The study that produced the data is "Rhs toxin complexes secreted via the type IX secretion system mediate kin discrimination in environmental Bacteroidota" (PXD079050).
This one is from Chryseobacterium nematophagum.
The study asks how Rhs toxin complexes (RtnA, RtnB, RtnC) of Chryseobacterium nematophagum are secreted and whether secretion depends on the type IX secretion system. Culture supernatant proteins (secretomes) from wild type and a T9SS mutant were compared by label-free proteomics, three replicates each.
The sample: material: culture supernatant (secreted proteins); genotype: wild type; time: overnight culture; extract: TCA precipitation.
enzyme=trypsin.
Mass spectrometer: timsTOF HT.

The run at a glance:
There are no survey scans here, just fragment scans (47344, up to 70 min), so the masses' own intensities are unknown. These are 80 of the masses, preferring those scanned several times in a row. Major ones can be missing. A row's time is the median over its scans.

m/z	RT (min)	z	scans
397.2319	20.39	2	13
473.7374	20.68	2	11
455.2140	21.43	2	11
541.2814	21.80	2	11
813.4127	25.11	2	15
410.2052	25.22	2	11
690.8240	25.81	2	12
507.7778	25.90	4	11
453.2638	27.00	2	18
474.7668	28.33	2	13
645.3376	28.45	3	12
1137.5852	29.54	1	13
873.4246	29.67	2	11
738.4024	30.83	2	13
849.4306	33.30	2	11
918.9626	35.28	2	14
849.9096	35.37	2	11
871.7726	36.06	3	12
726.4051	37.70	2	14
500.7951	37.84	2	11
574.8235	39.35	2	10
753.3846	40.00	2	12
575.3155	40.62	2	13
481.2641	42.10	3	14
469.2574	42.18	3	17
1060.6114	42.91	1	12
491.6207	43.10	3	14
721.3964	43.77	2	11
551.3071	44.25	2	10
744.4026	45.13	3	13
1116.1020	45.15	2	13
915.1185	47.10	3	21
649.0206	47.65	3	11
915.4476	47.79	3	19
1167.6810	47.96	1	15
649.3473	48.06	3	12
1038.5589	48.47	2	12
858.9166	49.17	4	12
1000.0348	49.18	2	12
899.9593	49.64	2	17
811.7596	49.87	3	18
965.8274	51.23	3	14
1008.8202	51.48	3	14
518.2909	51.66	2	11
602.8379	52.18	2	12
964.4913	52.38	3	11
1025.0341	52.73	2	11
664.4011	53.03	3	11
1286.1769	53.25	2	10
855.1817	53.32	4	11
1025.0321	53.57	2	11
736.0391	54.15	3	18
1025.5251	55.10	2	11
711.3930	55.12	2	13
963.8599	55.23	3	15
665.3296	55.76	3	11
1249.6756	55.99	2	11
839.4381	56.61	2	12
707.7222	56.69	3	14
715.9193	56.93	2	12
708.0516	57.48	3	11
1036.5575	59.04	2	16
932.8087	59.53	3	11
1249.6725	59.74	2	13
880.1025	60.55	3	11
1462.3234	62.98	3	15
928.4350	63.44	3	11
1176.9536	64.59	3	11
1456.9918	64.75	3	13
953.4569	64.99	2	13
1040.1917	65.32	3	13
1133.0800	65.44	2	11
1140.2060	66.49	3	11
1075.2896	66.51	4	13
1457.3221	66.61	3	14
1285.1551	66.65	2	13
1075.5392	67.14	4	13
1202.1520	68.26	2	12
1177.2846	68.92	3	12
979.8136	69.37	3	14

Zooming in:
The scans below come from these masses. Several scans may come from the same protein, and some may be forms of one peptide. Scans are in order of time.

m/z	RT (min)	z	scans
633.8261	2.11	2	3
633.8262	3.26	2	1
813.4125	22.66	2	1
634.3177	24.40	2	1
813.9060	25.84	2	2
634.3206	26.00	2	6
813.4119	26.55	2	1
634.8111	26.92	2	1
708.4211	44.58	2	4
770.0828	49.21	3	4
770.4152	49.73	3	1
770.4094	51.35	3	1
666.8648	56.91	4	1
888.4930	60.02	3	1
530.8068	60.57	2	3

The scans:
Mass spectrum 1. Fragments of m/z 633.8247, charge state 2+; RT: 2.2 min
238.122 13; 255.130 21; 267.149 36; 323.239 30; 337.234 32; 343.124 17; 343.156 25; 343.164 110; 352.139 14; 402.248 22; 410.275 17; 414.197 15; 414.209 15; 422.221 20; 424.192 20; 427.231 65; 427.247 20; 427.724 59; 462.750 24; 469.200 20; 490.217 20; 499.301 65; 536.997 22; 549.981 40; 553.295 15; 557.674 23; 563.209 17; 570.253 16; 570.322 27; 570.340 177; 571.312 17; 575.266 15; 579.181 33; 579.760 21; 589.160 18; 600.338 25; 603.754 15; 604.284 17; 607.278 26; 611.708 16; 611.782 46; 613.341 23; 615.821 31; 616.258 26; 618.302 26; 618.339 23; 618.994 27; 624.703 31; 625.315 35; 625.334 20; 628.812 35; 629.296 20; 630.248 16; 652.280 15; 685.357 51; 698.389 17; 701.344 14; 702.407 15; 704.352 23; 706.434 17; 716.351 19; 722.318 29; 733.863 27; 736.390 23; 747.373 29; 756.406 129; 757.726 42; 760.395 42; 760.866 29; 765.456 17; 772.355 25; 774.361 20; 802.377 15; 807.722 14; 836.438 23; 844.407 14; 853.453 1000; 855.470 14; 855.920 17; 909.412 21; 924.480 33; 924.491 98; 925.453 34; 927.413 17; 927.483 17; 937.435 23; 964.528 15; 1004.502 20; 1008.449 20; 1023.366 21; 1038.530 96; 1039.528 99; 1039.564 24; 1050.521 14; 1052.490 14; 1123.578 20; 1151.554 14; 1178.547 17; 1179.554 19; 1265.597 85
Peptide call: VENAPADAPNIR
Posterior probability: 99%
Fragment ions:
343.16	b3
402.25	y3
414.20	b4
427.23	y8 2+
462.75	y9 2+
499.30	y4
570.34	y5
625.32	precursor-NH3 2+
685.36	y6
756.41	y7
836.44	y8-NH3
853.45	y8
924.49	y9
1038.53	y10
1039.53	y10 iso1

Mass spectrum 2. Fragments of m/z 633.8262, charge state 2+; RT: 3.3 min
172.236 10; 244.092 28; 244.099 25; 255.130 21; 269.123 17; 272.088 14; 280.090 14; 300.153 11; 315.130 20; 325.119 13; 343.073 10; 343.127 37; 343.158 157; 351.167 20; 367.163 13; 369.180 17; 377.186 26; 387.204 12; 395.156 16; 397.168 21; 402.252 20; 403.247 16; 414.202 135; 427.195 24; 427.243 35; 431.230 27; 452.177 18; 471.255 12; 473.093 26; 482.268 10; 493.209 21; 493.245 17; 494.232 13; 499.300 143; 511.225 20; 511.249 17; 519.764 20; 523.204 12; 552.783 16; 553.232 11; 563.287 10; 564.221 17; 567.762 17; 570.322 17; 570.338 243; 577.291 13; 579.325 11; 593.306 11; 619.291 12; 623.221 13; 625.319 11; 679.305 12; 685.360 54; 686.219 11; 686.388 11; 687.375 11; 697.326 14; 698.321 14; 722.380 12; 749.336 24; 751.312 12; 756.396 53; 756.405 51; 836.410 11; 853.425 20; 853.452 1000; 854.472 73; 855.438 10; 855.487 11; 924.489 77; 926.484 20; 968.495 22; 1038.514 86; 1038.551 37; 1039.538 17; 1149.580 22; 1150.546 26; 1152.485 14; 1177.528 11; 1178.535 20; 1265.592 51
The same precursor as scan 1. Recurring here: scan 1's y3, y4, y5, y6, y7, y8, y9 and y10.
Peptide call: VENAPADAPNIR
Posterior probability: 99%
Fragment ions:
244.09	internal EN
315.13	internal ENA
343.16	b3
397.17	b4-NH3
402.25	y3
414.20	b4
482.27	y4-NH3
493.25	b5-H2O
494.23	b5-NH3
499.30	y4
511.25	b5
519.76	y10 2+
570.34	y5
625.32	precursor-NH3 2+
679.31	b7-H2O
685.36	y6
697.33	b7
751.31	b8-NH3
756.40	y7
836.41	y8-NH3
853.45	y8
924.49	y9
1038.55	y10
1149.58	y11-H2O
1150.55	y11-NH3

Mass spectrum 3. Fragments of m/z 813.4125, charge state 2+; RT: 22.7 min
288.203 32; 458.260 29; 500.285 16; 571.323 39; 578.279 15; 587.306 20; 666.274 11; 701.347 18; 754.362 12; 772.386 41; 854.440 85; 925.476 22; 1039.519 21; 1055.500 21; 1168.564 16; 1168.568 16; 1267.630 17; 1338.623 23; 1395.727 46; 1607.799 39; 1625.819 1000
Peptide call: TEKVENAPADAPN(deam)IR
Posterior probability: 98%
Fragment ions:
288.20	y2
458.26	b4
500.29	y4
571.32	y5
587.31	b5
701.35	b6
772.39	b7
854.44	y8
925.48	y9
1039.52	y10
1055.50	b10
1168.56	y11
1267.63	y12
1338.62	b13
1395.73	y13
1625.82	precursor

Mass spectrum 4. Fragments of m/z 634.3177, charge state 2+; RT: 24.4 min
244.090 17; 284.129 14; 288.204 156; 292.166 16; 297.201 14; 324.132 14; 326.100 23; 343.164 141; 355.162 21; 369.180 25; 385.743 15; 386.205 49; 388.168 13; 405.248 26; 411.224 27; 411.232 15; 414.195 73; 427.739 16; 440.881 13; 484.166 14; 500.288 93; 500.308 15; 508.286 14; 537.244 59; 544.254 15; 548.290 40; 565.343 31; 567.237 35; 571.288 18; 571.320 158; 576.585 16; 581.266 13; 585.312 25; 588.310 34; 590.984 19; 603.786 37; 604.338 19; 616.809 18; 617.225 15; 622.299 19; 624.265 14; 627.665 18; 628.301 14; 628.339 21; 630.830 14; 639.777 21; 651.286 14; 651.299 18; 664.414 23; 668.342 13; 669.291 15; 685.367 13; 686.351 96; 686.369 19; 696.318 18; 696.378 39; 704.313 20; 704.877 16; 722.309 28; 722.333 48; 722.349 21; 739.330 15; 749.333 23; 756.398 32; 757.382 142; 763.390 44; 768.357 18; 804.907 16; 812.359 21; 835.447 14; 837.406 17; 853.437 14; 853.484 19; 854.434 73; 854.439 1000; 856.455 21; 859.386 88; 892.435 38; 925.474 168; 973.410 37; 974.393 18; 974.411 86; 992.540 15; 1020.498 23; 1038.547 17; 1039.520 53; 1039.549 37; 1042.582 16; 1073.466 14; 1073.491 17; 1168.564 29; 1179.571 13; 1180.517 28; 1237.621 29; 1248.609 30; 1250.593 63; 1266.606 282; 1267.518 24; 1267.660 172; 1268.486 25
Compared with scan 2, the neutral mass is about 0.98 Da heavier. Recurring here: scan 2's b3 and b4. Moved by the same mass: scan 2's y4 to 500.29, y5 to 571.32, y6 to 686.35, y7 to 757.38, y8 to 854.44.
Peptide call: VENAPADAPN(deam)IR
Posterior probability: 99%
Fragment ions:
288.20	y2
343.16	b3
355.16	internal APAD
386.21	y3-NH3
414.20	b4
500.29	y4
571.32	y5
668.34	y6-H2O
686.35	y6
757.38	y7
768.36	b8
837.41	y8-NH3
854.44	y8
925.47	y9
1039.52	y10
1168.56	y11

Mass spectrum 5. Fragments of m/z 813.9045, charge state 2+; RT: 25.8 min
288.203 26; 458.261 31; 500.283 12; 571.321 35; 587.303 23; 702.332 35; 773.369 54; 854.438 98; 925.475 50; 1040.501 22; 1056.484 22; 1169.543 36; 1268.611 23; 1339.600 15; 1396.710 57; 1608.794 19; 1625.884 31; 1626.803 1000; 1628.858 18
Compared with scan 3, this peptide measures about 0.98 Da heavier. Shared peaks include that scan's b4, b5, y2, y4, y5, y8 and y9. Moved by the same mass: scan 3's b6 to 702.33, b7 to 773.37, b10 to 1056.48, b13 to 1339.60, y10 to 1040.50.
Peptide call: TEKVEN(deam)APADAPN(deam)IR
Posterior probability: 99%
Fragment ions:
288.20	y2
458.26	b4
500.28	y4
571.32	y5
587.30	b5
702.33	b6
773.37	b7
854.44	y8
925.48	y9
1040.50	y10
1056.48	b10
1169.54	y11
1268.61	y12
1339.60	b13
1396.71	y13
1626.80	precursor

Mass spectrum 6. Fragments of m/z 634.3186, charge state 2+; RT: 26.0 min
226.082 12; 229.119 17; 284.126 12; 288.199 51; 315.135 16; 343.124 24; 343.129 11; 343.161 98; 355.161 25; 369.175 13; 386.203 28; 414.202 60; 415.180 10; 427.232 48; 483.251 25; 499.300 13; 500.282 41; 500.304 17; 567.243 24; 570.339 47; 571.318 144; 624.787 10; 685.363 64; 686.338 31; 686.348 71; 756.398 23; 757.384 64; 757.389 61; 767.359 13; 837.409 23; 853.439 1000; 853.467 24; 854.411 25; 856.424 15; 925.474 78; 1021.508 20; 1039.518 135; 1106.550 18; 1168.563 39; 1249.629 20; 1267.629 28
Same precursor as scan 4, but 2 min later. The peaks in common include scan 4's b4, y4, y5, y6, y7, y9, y10 and y11.
Peptide call: VENAPADAPN(deam)IR
Posterior probability: 98%
Fragment ions:
229.12	b2
284.13	internal PAD
343.16	b3
355.16	internal APAD
386.20	y3-NH3
414.20	b4
483.25	y4-NH3
500.28	y4
567.24	internal PADAPN(deam)
571.32	y5
686.35	y6
757.38	y7
837.41	y8-NH3
925.47	y9
1021.51	y10-H2O
1039.52	y10
1168.56	y11
1267.63	precursor

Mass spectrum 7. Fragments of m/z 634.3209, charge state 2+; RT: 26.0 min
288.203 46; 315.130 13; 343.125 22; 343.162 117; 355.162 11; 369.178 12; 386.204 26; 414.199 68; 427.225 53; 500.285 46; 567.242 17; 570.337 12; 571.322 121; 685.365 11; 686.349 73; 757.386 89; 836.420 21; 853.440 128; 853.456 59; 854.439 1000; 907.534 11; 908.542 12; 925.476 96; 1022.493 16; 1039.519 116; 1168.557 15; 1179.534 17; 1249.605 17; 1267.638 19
The same precursor as scan 6 and at about the same time. Shared peaks include scan 6's b4, y4, y5, y6, y7, y9, y10 and y11.
Peptide call: VENAPADAPN(deam)IR
Posterior probability: 99%
Fragment ions:
288.20	y2
315.13	internal ENA
343.16	b3
355.16	internal APAD
386.20	y3-NH3
414.20	b4
500.29	y4
567.24	internal PADAPN(deam)
571.32	y5
686.35	y6
757.39	y7
854.44	y8
925.48	y9
1022.49	y10-NH3
1039.52	y10
1168.56	y11
1267.64	precursor

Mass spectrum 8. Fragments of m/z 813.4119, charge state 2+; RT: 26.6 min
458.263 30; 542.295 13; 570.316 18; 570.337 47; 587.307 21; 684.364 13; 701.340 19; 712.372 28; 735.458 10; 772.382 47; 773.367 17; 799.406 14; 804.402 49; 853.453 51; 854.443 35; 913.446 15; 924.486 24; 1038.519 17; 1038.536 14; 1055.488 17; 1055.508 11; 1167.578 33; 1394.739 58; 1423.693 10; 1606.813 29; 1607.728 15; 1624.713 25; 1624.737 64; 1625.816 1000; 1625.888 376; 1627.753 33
Peptide call: TEKVENAPADAPNIR at M+1
Posterior probability: 80%
Fragment ions:
458.26	b4
570.34	y5
587.31	b5
701.34	b6
772.38	b7
804.40	precursor-NH3 2+
853.45	y8
924.49	y9
1038.54	y10
1055.51	b10
1167.58	y11
1394.74	y13

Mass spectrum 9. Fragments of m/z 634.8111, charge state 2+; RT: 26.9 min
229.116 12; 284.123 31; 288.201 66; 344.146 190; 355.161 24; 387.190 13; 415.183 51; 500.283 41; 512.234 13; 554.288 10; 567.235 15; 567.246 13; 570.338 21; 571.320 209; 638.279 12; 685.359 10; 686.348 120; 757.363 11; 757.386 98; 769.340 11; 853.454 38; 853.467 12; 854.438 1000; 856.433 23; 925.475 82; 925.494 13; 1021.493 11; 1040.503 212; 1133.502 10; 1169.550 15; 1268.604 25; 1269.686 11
Relative to scan 7, this peptide measures about 0.98 Da heavier. The peaks in common include scan 7's y2, y4, y5, y6, y7, y8 and y9. Moved by the same mass: scan 7's b3 to 344.15, b4 to 415.18, y10 to 1040.50, y11 to 1169.55.
Peptide call: VEN(deam)APADAPN(deam)IR
Posterior probability: 99%
Fragment ions:
229.12	b2
284.12	internal N(deam)AP
288.20	y2
344.15	b3
355.16	internal N(deam)APA
387.19	a4
415.18	b4
500.28	y4
512.23	b5
571.32	y5
686.35	y6
757.39	y7
769.34	b8
854.44	y8
925.48	y9
1040.50	y10
1169.55	y11

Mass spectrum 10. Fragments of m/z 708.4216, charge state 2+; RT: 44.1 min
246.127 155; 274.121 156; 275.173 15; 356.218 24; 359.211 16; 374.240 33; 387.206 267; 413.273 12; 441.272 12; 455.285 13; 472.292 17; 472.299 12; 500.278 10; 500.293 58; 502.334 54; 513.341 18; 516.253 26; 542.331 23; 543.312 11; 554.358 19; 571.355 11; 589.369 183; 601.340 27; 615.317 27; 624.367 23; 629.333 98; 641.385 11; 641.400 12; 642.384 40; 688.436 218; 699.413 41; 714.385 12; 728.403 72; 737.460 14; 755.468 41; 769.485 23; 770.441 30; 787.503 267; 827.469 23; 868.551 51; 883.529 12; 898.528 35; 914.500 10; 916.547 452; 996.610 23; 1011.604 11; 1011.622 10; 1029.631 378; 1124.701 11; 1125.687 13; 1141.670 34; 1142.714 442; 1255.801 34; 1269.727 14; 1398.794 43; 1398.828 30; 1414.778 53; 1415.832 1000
Peptide call: C(cam)ILLEVVSKVQK
Posterior probability: 99%
Fragment ions:
246.13	a2
274.12	b2
275.17	y2
356.22	internal LLE
359.21	a3
374.24	y3
387.21	b3
441.27	internal LEVV
455.29	internal LLEV
472.30	a4
500.29	b4
502.33	y4
571.36	y5-H2O
589.37	y5
601.34	a5
629.33	b5
688.44	y6
699.41	precursor-H2O 2+
728.40	b6
787.50	y7
827.47	b7
898.53	y8-H2O
914.50	b8
916.55	y8
1011.62	y9-H2O
1029.63	y9
1124.70	y10-H2O
1125.69	y10-NH3
1141.67	b10
1142.71	y10
1255.80	y11
1269.73	b11
1415.83	precursor

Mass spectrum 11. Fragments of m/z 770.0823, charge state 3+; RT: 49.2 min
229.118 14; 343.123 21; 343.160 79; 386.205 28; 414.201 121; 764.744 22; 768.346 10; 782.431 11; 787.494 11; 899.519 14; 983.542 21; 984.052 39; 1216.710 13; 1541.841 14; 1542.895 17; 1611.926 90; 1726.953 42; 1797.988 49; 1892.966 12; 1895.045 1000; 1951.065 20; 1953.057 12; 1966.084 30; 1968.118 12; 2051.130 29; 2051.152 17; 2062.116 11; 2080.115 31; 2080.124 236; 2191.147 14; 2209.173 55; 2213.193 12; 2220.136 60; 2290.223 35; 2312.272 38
Against scan 2, the neutral mass is about 1041.59 Da heavier. Recurring here: that scan's b3 and b4. Shifted by that mass: that scan's y5 to 1611.93 (y14 here), y6 to 1726.95 (y15 here), y7 to 1797.99 (y16 here), y8 to 1895.05 (y17 here), y9 to 1966.08 (y18 here).
Peptide call: VENAPADAPNIRC(cam)ILLEVVSK
Posterior probability: 99%
Fragment ions:
229.12	b2
343.16	b3
386.21	a4
414.20	b4
768.35	b8
787.49	y7
983.54	y18 2+
984.05	y18 2+ iso1
1216.71	y10
1611.93	y14
1726.95	y15
1797.99	y16
1895.05	y17
1966.08	y18
2062.12	y19-H2O
2080.12	y19
2191.15	y20-H2O
2209.17	y20

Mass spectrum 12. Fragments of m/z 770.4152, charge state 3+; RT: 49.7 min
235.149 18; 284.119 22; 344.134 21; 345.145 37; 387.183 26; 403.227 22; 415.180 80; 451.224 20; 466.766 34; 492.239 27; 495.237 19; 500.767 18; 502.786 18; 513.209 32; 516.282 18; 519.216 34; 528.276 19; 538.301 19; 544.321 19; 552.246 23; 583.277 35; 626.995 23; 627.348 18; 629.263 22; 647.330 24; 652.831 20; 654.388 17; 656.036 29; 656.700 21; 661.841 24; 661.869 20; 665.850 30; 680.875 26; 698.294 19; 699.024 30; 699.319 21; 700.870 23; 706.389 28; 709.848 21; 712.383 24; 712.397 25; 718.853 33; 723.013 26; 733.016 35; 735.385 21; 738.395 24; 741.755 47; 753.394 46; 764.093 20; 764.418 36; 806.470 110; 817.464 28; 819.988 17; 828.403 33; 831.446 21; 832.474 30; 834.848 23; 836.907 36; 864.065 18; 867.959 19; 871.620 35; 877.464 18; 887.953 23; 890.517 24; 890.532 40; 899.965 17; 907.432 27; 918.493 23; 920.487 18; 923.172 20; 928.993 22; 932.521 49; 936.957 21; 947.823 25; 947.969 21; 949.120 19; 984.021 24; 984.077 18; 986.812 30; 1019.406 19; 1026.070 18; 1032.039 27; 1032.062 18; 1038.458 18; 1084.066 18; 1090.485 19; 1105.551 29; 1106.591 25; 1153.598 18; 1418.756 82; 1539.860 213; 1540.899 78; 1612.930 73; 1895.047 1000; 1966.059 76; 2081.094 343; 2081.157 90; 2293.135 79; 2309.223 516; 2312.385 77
Peptide call: none found

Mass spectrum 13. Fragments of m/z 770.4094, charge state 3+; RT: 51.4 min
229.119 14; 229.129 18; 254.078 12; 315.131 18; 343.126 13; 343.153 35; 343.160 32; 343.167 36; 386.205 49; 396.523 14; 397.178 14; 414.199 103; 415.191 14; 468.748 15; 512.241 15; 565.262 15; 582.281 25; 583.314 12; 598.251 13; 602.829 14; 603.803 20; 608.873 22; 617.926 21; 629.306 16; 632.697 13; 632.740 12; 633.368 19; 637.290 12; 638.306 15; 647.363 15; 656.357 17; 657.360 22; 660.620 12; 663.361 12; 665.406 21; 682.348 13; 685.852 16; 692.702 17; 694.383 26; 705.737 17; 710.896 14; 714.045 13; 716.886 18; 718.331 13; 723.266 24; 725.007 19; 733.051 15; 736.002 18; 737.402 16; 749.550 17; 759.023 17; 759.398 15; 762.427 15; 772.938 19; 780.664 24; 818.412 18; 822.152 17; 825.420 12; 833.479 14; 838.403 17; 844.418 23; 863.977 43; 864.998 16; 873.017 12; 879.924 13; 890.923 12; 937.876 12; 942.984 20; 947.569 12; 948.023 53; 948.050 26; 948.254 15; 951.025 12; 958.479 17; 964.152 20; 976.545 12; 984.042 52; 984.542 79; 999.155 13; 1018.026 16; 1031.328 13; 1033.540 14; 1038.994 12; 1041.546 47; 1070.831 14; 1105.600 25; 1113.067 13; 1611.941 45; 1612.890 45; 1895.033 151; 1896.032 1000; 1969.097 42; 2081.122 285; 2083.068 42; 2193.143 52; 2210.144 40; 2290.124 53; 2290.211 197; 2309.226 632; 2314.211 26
Peptide call: VENAPADAPN(deam)IRC(cam)ILLEVVSK
Posterior probability: 15%
Not ruled out: VENAPADAPNIRC(cam)ILLEVVSK at M+1, probability 5%; VEN(deam)APADAPNIRC(cam)ILLEVVSK, probability 5%
Fragment ions for the leading candidate:
229.12	b2
315.13	internal ENA
343.16	b3
386.21	a4
397.18	b4-NH3
414.20	b4
565.26	b6-NH3
582.28	b6
656.36	y18 3+
665.41	y11 2+
762.43	y13-H2O 2+
818.41	b15 2+
984.04	y18 2+
984.54	y18 2+ iso1
1105.60	y20 2+
1612.89	y14
1896.03	y17
2081.12	y19
2193.14	y20-NH3
2210.14	y20
2309.23	precursor

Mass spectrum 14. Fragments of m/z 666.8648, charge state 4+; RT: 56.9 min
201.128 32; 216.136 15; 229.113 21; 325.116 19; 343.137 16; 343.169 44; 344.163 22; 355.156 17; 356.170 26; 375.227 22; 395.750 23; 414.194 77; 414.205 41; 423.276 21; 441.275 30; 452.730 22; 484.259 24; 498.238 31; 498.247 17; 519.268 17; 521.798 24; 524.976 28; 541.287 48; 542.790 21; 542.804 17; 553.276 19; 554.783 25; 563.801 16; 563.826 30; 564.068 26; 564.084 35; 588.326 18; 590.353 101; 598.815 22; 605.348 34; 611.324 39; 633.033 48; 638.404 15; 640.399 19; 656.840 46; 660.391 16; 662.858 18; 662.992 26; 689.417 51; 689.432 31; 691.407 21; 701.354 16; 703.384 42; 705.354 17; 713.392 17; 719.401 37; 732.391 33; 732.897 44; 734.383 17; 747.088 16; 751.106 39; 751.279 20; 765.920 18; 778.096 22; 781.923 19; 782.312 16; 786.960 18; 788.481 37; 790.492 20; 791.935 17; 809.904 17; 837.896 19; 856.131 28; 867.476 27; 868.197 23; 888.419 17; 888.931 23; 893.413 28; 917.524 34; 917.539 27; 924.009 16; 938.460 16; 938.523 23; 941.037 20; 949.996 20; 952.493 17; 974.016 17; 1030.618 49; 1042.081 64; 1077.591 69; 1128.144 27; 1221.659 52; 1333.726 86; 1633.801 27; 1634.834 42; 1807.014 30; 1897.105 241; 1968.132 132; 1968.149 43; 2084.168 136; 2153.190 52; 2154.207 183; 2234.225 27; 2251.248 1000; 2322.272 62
Against scan 7, this peptide measures about 1396.80 Da heavier. Recurring here: that scan's b4. Moved by the same mass: that scan's y4 to 1897.11 (y16 here), y5 to 1968.13 (y17 here), y7 to 2154.21 (y19 here), y8 to 2251.25 (y20 here), y9 to 2322.27 (y21 here).
Peptide call: VENAPADAPNIRC(cam)ILLEVVSKVQ(deam)K
Posterior probability: 95%
Fragment ions:
216.14	internal SK
375.23	y3
414.19	b4
524.98	y13 3+
590.35	y5
633.03	y16 3+
689.42	y6
786.96	y13 2+
788.48	y7
917.52	y8
1030.62	y9
1042.08	y18 2+
1077.59	y19 2+
1634.83	b15
1897.11	y16
1968.13	y17
2154.21	y19
2234.23	y20-NH3
2251.25	y20
2322.27	y21

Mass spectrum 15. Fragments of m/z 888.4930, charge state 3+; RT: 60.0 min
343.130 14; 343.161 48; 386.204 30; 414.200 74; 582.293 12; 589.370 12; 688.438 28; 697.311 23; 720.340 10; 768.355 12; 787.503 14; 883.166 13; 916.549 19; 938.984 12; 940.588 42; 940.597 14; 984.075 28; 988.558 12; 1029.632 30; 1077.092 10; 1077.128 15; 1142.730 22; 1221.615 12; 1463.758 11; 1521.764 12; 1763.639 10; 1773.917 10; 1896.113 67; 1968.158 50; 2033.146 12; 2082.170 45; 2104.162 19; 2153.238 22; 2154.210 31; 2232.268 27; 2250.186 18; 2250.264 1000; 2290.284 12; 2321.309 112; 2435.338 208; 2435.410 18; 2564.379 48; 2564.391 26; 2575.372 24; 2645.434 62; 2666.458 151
Relative to scan 14, the neutral mass is about 0.97 Da lighter. The peaks in common include scan 14's b4. Shifted by that mass: that scan's y5 to 589.37, y6 to 688.44, y7 to 787.50, y8 to 916.55, y9 to 1029.63.
Peptide call: VENAPADAPNIRC(cam)ILLEVVSKVQK
Posterior probability: 99%
Fragment ions:
343.16	b3
386.20	a4
414.20	b4
582.29	b6
589.37	y5
688.44	y6
697.31	b7
768.36	b8
787.50	y7
916.55	y8
938.98	b17 2+
984.08	y17 2+
1029.63	y9
1077.09	y19 2+
1142.73	y10
1521.76	b14
1896.11	y16
2082.17	y18
2153.24	y19
2232.27	y20-H2O
2250.26	y20
2321.31	y21
2435.34	y22
2564.39	y23

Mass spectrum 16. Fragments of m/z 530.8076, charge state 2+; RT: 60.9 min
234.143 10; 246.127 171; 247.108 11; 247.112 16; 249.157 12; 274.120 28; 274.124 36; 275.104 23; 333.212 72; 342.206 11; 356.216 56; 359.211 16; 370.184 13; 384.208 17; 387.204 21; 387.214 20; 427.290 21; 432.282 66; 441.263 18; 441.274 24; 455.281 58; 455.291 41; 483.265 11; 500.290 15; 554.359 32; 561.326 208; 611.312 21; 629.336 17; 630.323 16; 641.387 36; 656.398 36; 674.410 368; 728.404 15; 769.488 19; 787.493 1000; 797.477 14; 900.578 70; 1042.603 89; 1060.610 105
Relative to scan 10, this peptide measures about 355.23 Da lighter. Recurring here: that scan's b2, b3, b4, b5 and b6. Moved by the same mass: scan 10's y5 to 234.14 (y2 here), y6 to 333.21 (y3 here), y7 to 432.28 (y4 here), y8 to 561.33 (y5 here), y9 to 674.41 (y6 here).
Peptide call: C(cam)ILLEVVSK
Posterior probability: 99%
Fragment ions:
234.14	y2
246.13	a2
274.12	b2
333.21	y3
342.21	internal LEV
356.22	internal LLE
359.21	a3
387.20	b3
432.28	y4
441.27	internal LEVV
500.29	b4
561.33	y5
629.34	b5
656.40	y6-H2O
674.41	y6
728.40	b6
769.49	y7-H2O
787.49	y7
900.58	y8
1060.61	precursor

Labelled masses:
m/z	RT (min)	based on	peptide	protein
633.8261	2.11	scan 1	VENAPADAPNIR	DUF4377 domain-containing protein (A0A3M7LC77)
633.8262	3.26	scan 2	VENAPADAPNIR	DUF4377 domain-containing protein (A0A3M7LC77)
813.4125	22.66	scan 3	TEKVENAPADAPN(deam)IR	DUF4377 domain-containing protein (A0A3M7LC77)
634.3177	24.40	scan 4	VENAPADAPN(deam)IR	DUF4377 domain-containing protein (A0A3M7LC77)
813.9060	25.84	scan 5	TEKVEN(deam)APADAPN(deam)IR	DUF4377 domain-containing protein (A0A3M7LC77)
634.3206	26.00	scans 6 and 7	VENAPADAPN(deam)IR	DUF4377 domain-containing protein (A0A3M7LC77)
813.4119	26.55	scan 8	TEKVENAPADAPNIR at M+1 (uncertain)	DUF4377 domain-containing protein (A0A3M7LC77), if the peptide is right
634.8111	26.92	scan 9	VEN(deam)APADAPN(deam)IR	DUF4377 domain-containing protein (A0A3M7LC77)
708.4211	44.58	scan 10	C(cam)ILLEVVSKVQK	DUF4377 domain-containing protein (A0A3M7LC77)
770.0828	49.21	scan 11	VENAPADAPNIRC(cam)ILLEVVSK	DUF4377 domain-containing protein (A0A3M7LC77)
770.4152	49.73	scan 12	unknown	-
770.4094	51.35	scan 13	VENAPADAPN(deam)IRC(cam)ILLEVVSK (only a guess)	DUF4377 domain-containing protein (A0A3M7LC77), if the peptide is right
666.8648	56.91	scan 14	VENAPADAPNIRC(cam)ILLEVVSKVQ(deam)K	DUF4377 domain-containing protein (A0A3M7LC77)
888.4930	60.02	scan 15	VENAPADAPNIRC(cam)ILLEVVSKVQK	DUF4377 domain-containing protein (A0A3M7LC77)
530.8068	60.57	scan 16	C(cam)ILLEVVSK	DUF4377 domain-containing protein (A0A3M7LC77)

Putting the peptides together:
- Scans 1, 2, 3, 4, 5, 6, 7, 9, 10, 11, 14, 15 and 16: 6 peptides of DUF4377 domain-containing protein (D1632_13640, A0A3M7LC77). These scans cover residues 45-71 of its 71 residues. Scans 8 and 13 may belong here too.